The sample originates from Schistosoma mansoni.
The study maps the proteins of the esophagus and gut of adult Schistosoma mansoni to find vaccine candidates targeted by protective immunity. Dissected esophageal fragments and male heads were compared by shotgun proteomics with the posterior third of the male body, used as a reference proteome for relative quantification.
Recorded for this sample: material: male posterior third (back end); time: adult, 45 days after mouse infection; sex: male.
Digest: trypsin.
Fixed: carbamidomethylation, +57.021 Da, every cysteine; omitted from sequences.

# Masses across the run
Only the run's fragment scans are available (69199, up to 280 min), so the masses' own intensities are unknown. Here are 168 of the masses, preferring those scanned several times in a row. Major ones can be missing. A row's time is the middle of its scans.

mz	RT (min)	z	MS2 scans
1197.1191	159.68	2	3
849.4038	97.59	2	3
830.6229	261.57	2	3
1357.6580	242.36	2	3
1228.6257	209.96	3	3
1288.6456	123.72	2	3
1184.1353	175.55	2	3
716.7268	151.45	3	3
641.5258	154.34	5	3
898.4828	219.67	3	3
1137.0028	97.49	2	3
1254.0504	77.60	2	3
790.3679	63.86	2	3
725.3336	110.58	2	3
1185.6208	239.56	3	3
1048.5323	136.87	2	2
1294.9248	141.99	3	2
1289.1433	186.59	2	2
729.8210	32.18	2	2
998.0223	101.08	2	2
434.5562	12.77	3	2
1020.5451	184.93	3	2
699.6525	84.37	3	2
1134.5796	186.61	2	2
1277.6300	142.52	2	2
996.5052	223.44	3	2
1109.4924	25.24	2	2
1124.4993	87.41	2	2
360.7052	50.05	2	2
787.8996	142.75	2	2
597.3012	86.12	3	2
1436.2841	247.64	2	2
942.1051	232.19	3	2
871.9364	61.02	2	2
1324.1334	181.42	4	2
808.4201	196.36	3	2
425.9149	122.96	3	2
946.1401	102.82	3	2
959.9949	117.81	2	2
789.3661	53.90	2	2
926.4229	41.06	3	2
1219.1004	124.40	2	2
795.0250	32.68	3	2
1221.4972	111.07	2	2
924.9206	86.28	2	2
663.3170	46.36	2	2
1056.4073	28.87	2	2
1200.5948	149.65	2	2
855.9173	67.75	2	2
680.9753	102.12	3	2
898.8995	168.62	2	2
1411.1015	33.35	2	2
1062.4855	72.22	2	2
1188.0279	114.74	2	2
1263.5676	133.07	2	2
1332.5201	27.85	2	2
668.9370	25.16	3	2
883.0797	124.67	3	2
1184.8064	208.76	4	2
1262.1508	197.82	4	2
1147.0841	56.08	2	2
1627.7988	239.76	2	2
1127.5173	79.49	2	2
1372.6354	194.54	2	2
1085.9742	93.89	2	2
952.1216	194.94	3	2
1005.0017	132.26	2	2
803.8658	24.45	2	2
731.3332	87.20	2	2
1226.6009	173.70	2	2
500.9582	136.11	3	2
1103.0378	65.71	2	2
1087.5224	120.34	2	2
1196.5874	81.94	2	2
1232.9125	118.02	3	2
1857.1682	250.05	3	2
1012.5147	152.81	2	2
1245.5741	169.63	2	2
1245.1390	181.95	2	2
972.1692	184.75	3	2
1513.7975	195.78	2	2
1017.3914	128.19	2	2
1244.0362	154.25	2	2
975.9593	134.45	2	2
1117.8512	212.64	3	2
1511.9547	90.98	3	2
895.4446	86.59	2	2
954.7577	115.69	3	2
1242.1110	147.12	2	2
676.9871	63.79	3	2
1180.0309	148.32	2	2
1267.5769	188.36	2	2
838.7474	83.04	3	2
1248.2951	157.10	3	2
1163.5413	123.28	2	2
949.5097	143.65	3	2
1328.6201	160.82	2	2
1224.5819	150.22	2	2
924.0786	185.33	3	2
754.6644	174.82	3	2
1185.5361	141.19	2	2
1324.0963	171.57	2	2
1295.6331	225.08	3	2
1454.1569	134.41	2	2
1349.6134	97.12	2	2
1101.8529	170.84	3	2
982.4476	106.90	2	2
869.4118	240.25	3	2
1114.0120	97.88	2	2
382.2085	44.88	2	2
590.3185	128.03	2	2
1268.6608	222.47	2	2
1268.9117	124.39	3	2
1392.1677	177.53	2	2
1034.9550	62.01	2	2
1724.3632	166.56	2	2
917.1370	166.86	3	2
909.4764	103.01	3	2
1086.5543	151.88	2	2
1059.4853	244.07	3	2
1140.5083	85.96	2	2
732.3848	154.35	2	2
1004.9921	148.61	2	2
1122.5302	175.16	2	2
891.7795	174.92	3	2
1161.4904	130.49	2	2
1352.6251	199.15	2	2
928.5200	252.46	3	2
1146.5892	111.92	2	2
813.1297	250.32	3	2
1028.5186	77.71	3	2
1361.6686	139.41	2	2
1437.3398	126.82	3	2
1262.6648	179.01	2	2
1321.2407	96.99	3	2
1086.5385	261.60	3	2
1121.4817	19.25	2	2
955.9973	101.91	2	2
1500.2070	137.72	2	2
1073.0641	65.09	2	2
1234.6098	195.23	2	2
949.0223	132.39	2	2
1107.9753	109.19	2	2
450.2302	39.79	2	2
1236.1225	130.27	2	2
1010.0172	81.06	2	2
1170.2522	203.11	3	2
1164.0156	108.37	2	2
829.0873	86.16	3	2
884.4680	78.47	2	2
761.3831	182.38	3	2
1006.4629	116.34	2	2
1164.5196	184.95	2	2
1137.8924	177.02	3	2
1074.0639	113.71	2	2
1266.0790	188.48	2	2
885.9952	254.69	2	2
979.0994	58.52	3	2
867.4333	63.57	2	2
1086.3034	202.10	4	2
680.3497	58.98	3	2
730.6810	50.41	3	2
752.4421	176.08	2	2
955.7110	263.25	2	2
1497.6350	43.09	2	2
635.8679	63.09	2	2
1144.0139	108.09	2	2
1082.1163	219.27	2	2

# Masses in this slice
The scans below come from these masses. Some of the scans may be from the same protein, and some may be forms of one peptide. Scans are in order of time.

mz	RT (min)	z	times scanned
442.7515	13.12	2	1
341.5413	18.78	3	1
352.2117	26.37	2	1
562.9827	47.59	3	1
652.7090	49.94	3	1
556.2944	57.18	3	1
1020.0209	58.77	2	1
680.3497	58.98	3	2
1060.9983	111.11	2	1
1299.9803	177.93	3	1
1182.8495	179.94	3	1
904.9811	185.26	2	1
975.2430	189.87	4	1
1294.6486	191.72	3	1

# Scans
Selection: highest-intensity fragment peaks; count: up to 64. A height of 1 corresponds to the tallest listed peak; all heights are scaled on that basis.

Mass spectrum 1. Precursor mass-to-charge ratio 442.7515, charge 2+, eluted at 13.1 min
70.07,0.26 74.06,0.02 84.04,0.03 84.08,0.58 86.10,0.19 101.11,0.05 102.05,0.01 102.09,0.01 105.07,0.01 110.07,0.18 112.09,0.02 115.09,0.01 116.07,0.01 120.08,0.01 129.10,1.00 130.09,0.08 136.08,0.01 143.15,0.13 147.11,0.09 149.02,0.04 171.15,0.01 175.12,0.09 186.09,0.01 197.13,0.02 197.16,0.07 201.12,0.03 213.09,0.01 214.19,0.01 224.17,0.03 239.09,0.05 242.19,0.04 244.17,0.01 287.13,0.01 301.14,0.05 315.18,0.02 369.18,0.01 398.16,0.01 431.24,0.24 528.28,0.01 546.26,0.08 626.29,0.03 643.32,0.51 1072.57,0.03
Best hit: KIPDGQAR
Confidence in the match: confident
From: Ornithine aminotransferase (A7UAX6)
Annotated peaks:
- y(1), 175.12
- y(4), 431.24
- y(5), 546.26
- y(6), 643.32
- b(2), 242.19
- y(6)-17, 626.29
- b(2)-18, 224.17
- a(1), 101.11
- a(2), 214.19
- internal PDGQ, 398.16
- immonium P, 70.07
- immonium Q-17, 84.04
- immonium K-17, 84.08
- immonium L/I, 86.10
- immonium R-17, 112.09

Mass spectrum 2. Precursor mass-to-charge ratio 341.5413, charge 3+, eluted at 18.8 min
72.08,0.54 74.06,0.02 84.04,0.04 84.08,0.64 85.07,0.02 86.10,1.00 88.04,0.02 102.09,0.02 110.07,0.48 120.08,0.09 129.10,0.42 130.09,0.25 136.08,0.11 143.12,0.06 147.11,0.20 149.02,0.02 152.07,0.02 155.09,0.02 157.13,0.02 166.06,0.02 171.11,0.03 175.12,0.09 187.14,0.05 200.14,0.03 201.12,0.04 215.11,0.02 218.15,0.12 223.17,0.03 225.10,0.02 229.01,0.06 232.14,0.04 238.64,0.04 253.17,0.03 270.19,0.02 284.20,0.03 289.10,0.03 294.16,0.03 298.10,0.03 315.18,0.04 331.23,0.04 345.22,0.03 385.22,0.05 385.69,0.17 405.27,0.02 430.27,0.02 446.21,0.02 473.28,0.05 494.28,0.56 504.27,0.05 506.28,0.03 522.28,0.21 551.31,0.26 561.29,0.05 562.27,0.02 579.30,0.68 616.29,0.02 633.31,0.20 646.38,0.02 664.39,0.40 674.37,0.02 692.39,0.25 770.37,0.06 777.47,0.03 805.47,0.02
Best hit: LRDHGLLAK
Confidence in the match: confident
From: Ornithine aminotransferase (A7UAX6)
Annotated peaks:
- y(1), 147.11
- y(1)^2+, 74.06
- y(2), 218.15
- y(3), 331.23
- b(2), 270.19
- b(3), 385.22
- b(4), 522.28
- b(5), 579.30
- b(6), 692.39
- b(7), 805.47
- y(1)-18, 129.10
- y(1)-17, 130.09
- y(2)-18, 200.14
- y(2)-17, 201.12
- b(2)-17, 253.17
- b(4)-18, 504.27
- b(5)-18, 561.29
- b(5)-17, 562.27
- b(6)-18, 674.37
- a(4), 494.28
- a(5), 551.31
- a(6), 664.39
- a(7), 777.47
- internal GL-28, 143.12
- internal GL, 171.11
- internal GLL, 284.20
- immonium K-17, 84.08
- immonium L/I, 86.10
- immonium D, 88.04
- immonium H, 110.07

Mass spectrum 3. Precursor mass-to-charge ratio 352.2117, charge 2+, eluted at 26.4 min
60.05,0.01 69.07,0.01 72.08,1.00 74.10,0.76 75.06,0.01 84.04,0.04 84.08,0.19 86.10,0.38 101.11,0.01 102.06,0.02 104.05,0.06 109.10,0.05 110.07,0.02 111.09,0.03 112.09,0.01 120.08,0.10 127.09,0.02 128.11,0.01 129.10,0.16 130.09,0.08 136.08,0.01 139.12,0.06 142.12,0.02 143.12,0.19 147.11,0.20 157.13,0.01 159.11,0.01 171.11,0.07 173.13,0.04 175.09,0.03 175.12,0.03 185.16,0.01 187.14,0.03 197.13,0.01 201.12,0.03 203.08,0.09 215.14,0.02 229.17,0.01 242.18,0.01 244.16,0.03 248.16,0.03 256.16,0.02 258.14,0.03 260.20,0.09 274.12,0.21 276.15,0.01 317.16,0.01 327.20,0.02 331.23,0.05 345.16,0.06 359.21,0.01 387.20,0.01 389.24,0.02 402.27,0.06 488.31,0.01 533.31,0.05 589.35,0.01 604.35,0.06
Best hit: VAMAALK
Confidence in the match: confident
From: Ornithine aminotransferase (A7UAX6)
Annotated peaks:
- y(1), 147.11
- y(2), 260.20
- y(3), 331.23
- y(4), 402.27
- y(5), 533.31
- y(6), 604.35
- b(2), 171.11
- y(1)-18, 129.10
- y(1)-17, 130.09
- y(2)-18, 242.18
- a(2), 143.12
- internal AM-28, 175.09
- internal AM, 203.08
- internal AAL, 256.16
- internal AMA, 274.12
- internal AMAA, 345.16
- internal MAAL, 387.20
- immonium V, 72.08
- immonium K-17, 84.08
- immonium L/I, 86.10
- immonium K, 101.11
- immonium M, 104.05

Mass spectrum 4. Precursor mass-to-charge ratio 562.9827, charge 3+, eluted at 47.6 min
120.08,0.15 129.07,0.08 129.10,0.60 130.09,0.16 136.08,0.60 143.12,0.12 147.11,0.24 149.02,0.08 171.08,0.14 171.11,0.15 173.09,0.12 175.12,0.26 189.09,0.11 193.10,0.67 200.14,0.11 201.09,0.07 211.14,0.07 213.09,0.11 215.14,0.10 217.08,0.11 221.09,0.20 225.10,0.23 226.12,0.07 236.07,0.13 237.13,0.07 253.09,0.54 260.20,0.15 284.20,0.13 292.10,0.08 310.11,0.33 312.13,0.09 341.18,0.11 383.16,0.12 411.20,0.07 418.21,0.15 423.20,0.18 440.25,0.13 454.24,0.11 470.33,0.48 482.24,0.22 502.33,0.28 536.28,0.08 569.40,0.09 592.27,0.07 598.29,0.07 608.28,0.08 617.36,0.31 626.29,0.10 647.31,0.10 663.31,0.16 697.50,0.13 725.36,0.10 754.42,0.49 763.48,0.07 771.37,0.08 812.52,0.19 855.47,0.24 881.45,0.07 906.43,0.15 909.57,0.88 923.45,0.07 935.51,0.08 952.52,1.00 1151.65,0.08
Best hit: DHGLLAKPTHDTIIR
Confidence in the match: confident
From: Ornithine aminotransferase (A7UAX6)
Annotated peaks:
- y(1), 175.12
- y(4), 502.33
- y(5), 617.36
- y(6), 754.42
- y(7), 855.47
- y(8), 952.52
- y(10), 1151.65
- b(2), 253.09
- b(3), 310.11
- b(4), 423.20
- b(5), 536.28
- b(3)-18, 292.10
- a(2), 225.10
- internal GLL, 284.20

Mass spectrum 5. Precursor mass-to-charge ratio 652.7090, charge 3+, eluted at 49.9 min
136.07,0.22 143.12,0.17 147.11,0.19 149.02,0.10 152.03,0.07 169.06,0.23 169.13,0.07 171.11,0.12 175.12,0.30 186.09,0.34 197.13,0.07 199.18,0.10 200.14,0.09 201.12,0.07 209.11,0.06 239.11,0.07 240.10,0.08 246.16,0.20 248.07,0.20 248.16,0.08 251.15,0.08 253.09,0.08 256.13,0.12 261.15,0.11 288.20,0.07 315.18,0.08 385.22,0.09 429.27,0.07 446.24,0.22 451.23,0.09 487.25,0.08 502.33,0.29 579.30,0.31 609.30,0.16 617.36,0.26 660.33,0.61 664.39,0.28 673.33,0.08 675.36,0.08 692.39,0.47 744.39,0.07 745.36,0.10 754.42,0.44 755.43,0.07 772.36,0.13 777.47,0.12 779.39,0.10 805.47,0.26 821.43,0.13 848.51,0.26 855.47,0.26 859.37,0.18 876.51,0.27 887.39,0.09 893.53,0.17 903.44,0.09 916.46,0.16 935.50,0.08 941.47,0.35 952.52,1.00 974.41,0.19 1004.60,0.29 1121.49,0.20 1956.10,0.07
Relative to scan 4, the neutral mass is about 269.18 Da heavier. The peaks in common include that scan's y(1), y(4), y(5), y(6), y(7) and y(8). Moved by the same mass: scan 4's b(3) to 579.30 (b(5) here), b(4) to 692.39 (b(6) here), b(5) to 805.47 (b(7) here).
Best hit: LRDHGLLAKPTHDTIIR
Confidence in the match: confident
From: Ornithine aminotransferase (A7UAX6)
Annotated peaks:
- y(1), 175.12
- y(2), 288.20
- y(4), 502.33
- y(5), 617.36
- y(6), 754.42
- y(7), 855.47
- y(8), 952.52
- b(3), 385.22
- b(5), 579.30
- b(6), 692.39
- b(7), 805.47
- b(8), 876.51
- b(9), 1004.60
- y(8)-17, 935.50
- b(6)-17, 675.36
- a(6), 664.39
- a(7), 777.47
- a(8), 848.51
- prec, 1956.10

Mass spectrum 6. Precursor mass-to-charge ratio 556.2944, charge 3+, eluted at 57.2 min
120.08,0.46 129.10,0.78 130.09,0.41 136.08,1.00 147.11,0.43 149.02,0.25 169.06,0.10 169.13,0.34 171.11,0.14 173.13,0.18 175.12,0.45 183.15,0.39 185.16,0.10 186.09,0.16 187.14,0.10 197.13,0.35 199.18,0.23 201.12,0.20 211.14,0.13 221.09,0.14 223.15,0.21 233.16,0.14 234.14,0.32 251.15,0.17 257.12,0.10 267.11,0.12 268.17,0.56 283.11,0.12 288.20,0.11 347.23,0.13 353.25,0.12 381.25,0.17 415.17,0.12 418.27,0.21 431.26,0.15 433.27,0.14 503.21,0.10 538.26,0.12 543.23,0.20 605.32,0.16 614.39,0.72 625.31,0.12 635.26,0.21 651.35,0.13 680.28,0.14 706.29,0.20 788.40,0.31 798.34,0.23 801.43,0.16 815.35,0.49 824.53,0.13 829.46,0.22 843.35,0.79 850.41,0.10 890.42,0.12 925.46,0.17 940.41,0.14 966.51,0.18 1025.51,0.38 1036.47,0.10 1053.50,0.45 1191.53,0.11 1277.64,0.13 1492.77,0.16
Best hit: YGAHNYHPLPVALSK
Confidence in the match: confident
From: Ornithine aminotransferase (A7UAX6)
Annotated peaks:
- y(1), 147.11
- y(2), 234.14
- y(3), 347.23
- y(4), 418.27
- y(6), 614.39
- y(8), 824.53
- b(2), 221.09
- b(5), 543.23
- b(6), 706.29
- b(7), 843.35
- b(8), 940.41
- b(9), 1053.50
- b(11)^2+, 625.31
- y(1)-18, 129.10
- y(1)-17, 130.09
- y(4)-17^2+, 201.12
- b(9)-17, 1036.47
- a(7), 815.35
- internal PVA, 268.17
- internal LPVA, 381.25
- internal HNY, 415.17
- immonium Y, 136.08

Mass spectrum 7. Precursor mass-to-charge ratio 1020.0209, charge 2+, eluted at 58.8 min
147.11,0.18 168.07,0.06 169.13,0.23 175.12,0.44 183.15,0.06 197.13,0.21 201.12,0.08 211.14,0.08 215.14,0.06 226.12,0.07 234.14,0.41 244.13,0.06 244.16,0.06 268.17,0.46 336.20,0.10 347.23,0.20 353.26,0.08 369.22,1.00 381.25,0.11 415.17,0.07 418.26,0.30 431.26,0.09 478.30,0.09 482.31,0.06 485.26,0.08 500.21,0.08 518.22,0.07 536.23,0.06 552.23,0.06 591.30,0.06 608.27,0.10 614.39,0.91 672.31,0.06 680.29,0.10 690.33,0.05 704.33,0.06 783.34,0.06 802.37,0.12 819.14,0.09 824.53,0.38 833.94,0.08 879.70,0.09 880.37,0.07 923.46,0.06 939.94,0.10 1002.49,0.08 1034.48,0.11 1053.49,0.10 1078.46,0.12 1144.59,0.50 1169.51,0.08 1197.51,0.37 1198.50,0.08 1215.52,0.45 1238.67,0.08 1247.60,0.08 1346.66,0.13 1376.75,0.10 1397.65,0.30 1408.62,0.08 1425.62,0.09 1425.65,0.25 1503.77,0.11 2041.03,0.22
Against scan 6, this peptide measures about 372.17 Da heavier. Recurring here: that scan's y(2), y(3), y(4), y(6) and y(8). Shifted by that mass: that scan's b(6) to 1078.46 (b(9) here), b(7) to 1215.52 (b(10) here), b(9) to 1425.65 (b(12) here).
Best hit: EDKYGAHNYHPLPVALSK
Confidence in the match: confident
From: Ornithine aminotransferase (A7UAX6)
Annotated peaks:
- y(2), 234.14
- y(3), 347.23
- y(4), 418.26
- y(6), 614.39
- y(8), 824.53
- y(15)^2+, 833.94
- b(4), 536.23
- b(9), 1078.46
- b(10), 1215.52
- b(10)^2+, 608.27
- b(12), 1425.65
- b(4)-18, 518.22
- b(7)-18, 783.34
- b(10)-18, 1197.51
- b(10)-17, 1198.50
- b(12)-17, 1408.62
- b(12)-18^2+, 704.33
- internal PVA, 268.17
- internal LPVA, 381.25
- internal HNY, 415.17
- internal PLPVA, 478.30

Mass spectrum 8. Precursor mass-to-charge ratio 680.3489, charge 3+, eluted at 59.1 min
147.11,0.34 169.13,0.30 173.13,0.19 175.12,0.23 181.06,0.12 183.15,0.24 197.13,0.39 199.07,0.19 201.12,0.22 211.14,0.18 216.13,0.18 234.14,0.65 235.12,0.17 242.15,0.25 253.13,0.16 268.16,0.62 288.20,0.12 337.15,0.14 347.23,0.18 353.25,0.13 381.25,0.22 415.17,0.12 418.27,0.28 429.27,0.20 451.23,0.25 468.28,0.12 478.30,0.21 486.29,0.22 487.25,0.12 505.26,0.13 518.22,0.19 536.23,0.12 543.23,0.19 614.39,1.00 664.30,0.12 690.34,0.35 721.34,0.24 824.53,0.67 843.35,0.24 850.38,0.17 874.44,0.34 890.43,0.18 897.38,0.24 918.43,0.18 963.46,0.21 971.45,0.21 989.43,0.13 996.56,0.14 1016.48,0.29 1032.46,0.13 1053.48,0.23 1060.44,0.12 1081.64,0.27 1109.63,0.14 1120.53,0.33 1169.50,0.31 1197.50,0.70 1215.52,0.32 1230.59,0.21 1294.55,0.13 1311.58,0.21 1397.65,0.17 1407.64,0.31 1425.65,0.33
Same neutral mass as scan 7, at another charge and at about the same time. Shared peaks include scan 7's b(4), b(10), b(12), y(2), y(3), y(4), y(6) and y(8).
Best hit: EDKYGAHNYHPLPVALSK
Confidence in the match: fairly confident
From: Ornithine aminotransferase (A7UAX6)
Annotated peaks:
- y(1), 147.11
- y(2), 234.14
- y(3), 347.23
- y(4), 418.27
- y(6), 614.39
- y(8), 824.53
- b(4), 536.23
- b(10), 1215.52
- b(12), 1425.65
- y(2)-18, 216.13
- y(4)-17^2+, 201.12
- b(4)-18, 518.22
- b(8)-18, 897.38
- b(9)-18, 1060.44
- b(10)-18, 1197.50
- b(11)-18, 1294.55
- b(12)-18, 1407.64
- a(12), 1397.65
- internal PVA, 268.16
- internal LPVA, 381.25
- internal HNY, 415.17
- internal PVALS, 468.28
- internal PLPVA, 478.30

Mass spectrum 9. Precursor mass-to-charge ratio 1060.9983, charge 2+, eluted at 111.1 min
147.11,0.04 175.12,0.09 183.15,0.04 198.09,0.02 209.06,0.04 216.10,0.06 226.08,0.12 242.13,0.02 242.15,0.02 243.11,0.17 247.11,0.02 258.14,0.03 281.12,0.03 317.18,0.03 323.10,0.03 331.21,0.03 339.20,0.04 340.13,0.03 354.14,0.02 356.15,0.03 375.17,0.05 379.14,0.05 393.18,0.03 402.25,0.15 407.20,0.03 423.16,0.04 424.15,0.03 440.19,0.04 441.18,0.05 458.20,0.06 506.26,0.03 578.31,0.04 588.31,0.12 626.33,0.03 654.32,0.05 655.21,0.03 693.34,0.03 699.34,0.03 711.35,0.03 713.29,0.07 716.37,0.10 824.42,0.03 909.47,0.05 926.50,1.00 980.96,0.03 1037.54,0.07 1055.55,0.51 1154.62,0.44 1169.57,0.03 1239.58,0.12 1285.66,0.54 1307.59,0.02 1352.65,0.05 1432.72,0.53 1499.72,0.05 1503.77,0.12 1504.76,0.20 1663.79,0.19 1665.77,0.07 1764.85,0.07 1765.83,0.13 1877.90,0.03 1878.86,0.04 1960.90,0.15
Best hit: NQNTCAFMVEPIQGEAGVR
Confidence in the match: confident
From: Ornithine aminotransferase (A7UAX6)
Annotated peaks:
- y(1), 175.12
- y(3), 331.21
- y(4), 402.25
- y(6), 588.31
- y(7), 716.37
- y(9), 926.50
- y(10), 1055.55
- y(11), 1154.62
- y(12), 1285.66
- y(13), 1432.72
- y(14), 1503.77
- y(15), 1663.79
- y(16), 1764.85
- b(2), 243.11
- b(4), 458.20
- y(7)-17, 699.34
- y(9)-17, 909.47
- y(10)-18, 1037.54
- b(2)-17, 226.08
- b(3)-17, 340.13
- b(4)-18, 440.19
- b(4)-17, 441.18
- internal NT-18, 198.09
- internal NT, 216.10
- internal IQ, 242.15
- internal PIQ, 339.20
- internal CAF, 379.14
- y(14) M+1, 1504.76

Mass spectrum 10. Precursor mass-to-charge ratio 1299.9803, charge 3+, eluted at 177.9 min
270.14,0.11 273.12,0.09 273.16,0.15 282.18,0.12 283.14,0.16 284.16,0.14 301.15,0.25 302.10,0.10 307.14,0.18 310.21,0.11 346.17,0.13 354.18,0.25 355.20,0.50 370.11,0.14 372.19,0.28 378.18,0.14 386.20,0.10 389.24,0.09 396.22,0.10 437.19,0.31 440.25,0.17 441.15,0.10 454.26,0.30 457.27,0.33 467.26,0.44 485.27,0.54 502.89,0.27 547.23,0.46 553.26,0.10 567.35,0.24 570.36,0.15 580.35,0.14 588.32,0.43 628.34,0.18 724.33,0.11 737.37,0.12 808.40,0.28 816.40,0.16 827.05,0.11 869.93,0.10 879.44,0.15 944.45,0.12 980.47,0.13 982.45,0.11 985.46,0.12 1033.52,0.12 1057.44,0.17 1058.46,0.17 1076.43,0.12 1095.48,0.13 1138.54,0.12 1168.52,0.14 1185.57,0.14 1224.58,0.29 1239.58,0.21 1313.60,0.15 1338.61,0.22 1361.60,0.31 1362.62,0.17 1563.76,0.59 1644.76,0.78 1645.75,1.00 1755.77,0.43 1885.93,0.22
Best hit: ALSGGVLPVSAVLADDSVM(ox)LTIQPGEHGSTYGGNPLACK
Confidence in the match: tentative
From: Ornithine aminotransferase (A7UAX6), if the peptide is right
Annotated peaks:
- y(2), 307.14
- y(3), 378.18
- y(5), 588.32
- y(8), 816.40
- y(12), 1224.58
- y(13), 1361.60
- y(16), 1644.76
- b(5), 386.20
- b(6), 485.27
- y(17)-17, 1755.77
- y(19)-17^2+, 985.46
- b(6)-18, 467.26
- b(7)-18, 580.35
- a(6), 457.27
- internal PLA, 282.18
- internal QPG, 283.14
- internal PVS, 284.16
- internal SGGV, 301.15
- internal ADD, 302.10
- internal VLP, 310.21
- internal PVSA, 355.20
- internal IQPG, 396.22
- internal TIQP, 440.25
- internal PVSAV, 454.26
- internal PVSAVL, 567.35
- y(16) M+1, 1645.75

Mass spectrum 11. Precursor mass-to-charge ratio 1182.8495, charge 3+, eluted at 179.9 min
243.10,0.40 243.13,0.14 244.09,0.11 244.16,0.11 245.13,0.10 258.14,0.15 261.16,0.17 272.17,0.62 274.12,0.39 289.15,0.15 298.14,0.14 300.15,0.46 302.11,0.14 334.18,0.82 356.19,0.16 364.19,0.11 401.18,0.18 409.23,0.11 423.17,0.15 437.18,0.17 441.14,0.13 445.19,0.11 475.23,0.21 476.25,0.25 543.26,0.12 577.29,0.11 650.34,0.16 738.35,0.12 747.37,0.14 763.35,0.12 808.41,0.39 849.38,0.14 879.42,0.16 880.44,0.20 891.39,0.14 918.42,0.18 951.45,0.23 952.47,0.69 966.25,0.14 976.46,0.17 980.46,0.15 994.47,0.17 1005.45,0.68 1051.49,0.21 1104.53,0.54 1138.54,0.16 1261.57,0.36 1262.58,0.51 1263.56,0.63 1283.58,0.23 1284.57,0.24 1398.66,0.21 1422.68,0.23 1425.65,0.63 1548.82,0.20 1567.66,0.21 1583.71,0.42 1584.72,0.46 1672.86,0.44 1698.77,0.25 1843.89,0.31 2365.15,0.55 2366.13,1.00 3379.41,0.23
Best hit: GIYVWDVEGNCYMDFLSAYSAVNQGHCHPR with an M+1 precursor
Confidence in the match: tentative
Other contenders: GIYVWDVEGN(deam)CYMDFLSAYSAVNQGHCHPR - doubtful
Either deamidation, or the instrument picked a heavier isotope.
From: Ornithine aminotransferase (A7UAX6)
Annotated peaks (top candidate):
- y(2), 272.17
- y(3), 409.23
- y(6), 763.35
- y(7), 891.39
- y(8), 1005.45
- y(11), 1262.58
- y(12), 1425.65
- y(14), 1583.71
- y(16), 1843.89
- b(3), 334.18
- internal SAV, 258.14
- internal VWD, 401.18
- y(14) M+1, 1584.72

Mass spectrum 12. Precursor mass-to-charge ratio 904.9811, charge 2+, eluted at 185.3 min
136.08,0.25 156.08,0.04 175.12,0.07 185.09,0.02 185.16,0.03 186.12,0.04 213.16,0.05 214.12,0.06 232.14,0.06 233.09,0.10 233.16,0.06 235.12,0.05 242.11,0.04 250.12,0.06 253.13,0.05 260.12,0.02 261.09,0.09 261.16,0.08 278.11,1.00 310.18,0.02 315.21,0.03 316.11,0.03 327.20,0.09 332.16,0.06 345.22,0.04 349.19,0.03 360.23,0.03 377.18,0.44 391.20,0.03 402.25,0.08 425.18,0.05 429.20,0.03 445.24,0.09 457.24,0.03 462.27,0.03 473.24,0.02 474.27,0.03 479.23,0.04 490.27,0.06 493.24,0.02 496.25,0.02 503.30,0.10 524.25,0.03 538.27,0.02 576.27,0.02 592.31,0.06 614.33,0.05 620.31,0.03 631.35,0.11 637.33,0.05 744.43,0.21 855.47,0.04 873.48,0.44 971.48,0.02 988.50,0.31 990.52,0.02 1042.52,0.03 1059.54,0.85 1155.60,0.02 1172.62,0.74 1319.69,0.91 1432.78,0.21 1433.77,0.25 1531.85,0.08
Best hit: YNVLFIADEIQTGLGR
Confidence in the match: confident
From: Ornithine aminotransferase (A7UAX6)
Annotated peaks:
- y(1), 175.12
- y(2), 232.14
- y(4), 402.25
- y(5), 503.30
- y(6), 631.35
- y(7), 744.43
- y(8), 873.48
- y(9), 988.50
- y(10), 1059.54
- y(11), 1172.62
- y(12), 1319.69
- y(13), 1432.78
- y(14), 1531.85
- b(2), 278.11
- b(3), 377.18
- b(4), 490.27
- b(5), 637.33
- y(6)-17, 614.33
- y(8)-18, 855.47
- y(9)-17, 971.48
- y(10)-17, 1042.52
- y(11)-17, 1155.60
- b(2)-17, 261.09
- b(4)-17, 473.24
- b(5)-17, 620.31
- a(2), 250.12
- a(3), 349.19
- a(4), 462.27
- internal VL-28, 185.16
- internal NV-28, 186.12
- internal VL, 213.16
- internal NV, 214.12
- internal LF-28, 233.16
- internal LF, 261.16
- internal ADE, 316.11
- internal NVL, 327.20
- internal VLF, 360.23
- internal IADE, 429.20
- internal NVLF, 474.27
- immonium Y, 136.08
- y(13) M+1, 1433.77

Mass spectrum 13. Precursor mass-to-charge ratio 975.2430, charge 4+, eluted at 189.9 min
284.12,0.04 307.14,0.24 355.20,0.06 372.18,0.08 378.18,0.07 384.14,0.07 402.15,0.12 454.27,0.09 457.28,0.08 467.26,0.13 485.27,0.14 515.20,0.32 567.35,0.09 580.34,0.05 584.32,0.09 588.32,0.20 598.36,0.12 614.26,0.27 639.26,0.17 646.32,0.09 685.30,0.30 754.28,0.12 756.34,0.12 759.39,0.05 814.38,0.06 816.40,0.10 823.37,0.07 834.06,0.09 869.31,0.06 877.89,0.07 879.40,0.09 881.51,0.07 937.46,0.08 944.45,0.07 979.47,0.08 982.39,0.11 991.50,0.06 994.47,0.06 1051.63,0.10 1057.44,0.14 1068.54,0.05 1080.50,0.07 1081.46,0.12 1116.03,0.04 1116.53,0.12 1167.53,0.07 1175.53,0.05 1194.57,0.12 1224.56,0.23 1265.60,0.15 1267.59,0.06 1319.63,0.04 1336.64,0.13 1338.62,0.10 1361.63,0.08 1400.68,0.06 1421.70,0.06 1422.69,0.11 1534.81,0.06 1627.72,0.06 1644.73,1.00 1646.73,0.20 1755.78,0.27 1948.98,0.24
Best hit: ALSGGVLPVSAVLADDSVM(ox)LTIQPGEHGSTYGGNPLACK
Confidence in the match: fairly confident
From: Ornithine aminotransferase (A7UAX6)
Annotated peaks:
- y(2), 307.14
- y(3), 378.18
- y(5), 588.32
- y(7), 759.39
- y(8), 816.40
- y(9), 979.47
- y(10), 1080.50
- y(11), 1167.53
- y(12), 1224.56
- y(13), 1361.63
- y(16), 1644.73
- b(6), 485.27
- b(7), 598.36
- b(10), 881.51
- b(12), 1051.63
- y(16)-17, 1627.72
- y(17)-17, 1755.78
- y(17)-18^2+, 877.89
- y(24)-18^2+, 1265.60
- b(6)-18, 467.26
- b(7)-18, 580.34
- b(17)-18, 1534.81
- a(6), 457.28
- internal PGE, 284.12
- internal PVSA, 355.20
- internal PVSAV, 454.27
- internal PVSAVL, 567.35

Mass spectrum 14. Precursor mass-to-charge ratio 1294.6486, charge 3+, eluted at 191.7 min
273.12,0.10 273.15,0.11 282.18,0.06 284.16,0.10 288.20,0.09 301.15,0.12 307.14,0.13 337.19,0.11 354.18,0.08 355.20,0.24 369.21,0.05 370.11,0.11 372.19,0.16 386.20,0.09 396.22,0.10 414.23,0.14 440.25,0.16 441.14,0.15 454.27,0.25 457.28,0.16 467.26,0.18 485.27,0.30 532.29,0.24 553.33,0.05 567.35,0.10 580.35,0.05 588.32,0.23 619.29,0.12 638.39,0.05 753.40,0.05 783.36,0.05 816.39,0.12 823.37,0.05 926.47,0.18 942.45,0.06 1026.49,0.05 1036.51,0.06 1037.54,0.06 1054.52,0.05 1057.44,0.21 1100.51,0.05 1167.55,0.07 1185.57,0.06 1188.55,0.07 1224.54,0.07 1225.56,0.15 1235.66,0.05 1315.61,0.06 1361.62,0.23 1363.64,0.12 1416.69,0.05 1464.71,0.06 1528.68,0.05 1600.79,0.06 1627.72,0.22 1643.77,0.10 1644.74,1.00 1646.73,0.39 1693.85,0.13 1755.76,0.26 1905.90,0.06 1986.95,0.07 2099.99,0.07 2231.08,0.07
Relative to scan 13, the neutral mass is about 16.02 Da lighter. Recurring here: that scan's b(6), y(2), y(5), y(8), y(11), y(13) and y(16).
Best hit: ALSGGVLPVSAVLADDSVMLTIQPGEHGSTYGGNPLACK
Confidence in the match: fairly confident
From: Ornithine aminotransferase (A7UAX6)
Annotated peaks:
- y(2), 307.14
- y(5), 588.32
- y(8), 816.39
- y(11), 1167.55
- y(13), 1361.62
- y(16), 1644.74
- y(19), 1986.95
- y(20), 2099.99
- y(21), 2231.08
- b(5), 386.20
- b(6), 485.27
- y(16)-17, 1627.72
- y(17)-17, 1755.76
- y(25)-17^2+, 1315.61
- b(6)-18, 467.26
- b(7)-18, 580.35
- a(6), 457.28
- internal PLA, 282.18
- internal PVS, 284.16
- internal SGGV, 301.15
- internal PVSA, 355.20
- internal IQPG, 396.22
- internal TIQP, 440.25
- internal PVSAV, 454.27
- internal PVSAVL, 567.35

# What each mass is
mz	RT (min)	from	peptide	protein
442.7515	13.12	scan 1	KIPDGQAR	Ornithine aminotransferase (A7UAX6)
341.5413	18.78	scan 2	LRDHGLLAK	Ornithine aminotransferase (A7UAX6)
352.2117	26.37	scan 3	VAMAALK	Ornithine aminotransferase (A7UAX6)
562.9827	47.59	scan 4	DHGLLAKPTHDTIIR	Ornithine aminotransferase (A7UAX6)
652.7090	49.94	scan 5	LRDHGLLAKPTHDTIIR	Ornithine aminotransferase (A7UAX6)
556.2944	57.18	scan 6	YGAHNYHPLPVALSK	Ornithine aminotransferase (A7UAX6)
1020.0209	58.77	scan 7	EDKYGAHNYHPLPVALSK	Ornithine aminotransferase (A7UAX6)
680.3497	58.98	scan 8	EDKYGAHNYHPLPVALSK	Ornithine aminotransferase (A7UAX6)
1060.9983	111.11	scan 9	NQNTCAFMVEPIQGEAGVR	Ornithine aminotransferase (A7UAX6)
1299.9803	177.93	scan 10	ALSGGVLPVSAVLADDSVM(ox)LTIQPGEHGSTYGGNPLACK (uncertain)	Ornithine aminotransferase (A7UAX6), if the peptide is right
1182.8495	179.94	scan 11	GIYVWDVEGNCYMDFLSAYSAVNQGHCHPR with an M+1 precursor (uncertain)	Ornithine aminotransferase (A7UAX6)
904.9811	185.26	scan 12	YNVLFIADEIQTGLGR	Ornithine aminotransferase (A7UAX6)
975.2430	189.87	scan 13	ALSGGVLPVSAVLADDSVM(ox)LTIQPGEHGSTYGGNPLACK	Ornithine aminotransferase (A7UAX6)
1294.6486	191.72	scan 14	ALSGGVLPVSAVLADDSVMLTIQPGEHGSTYGGNPLACK	Ornithine aminotransferase (A7UAX6)

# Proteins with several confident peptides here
- Scans 1, 2, 3, 4, 5, 6, 7, 8, 9, 11, 12, 13 and 14: 11 peptides of Ornithine aminotransferase (A7UAX6). These scans cover residues 46-63, 66-95, 161-168, 220-238, 255-270, 292-337 and 394-410 of its 439 residues. Scan 10 may belong here too.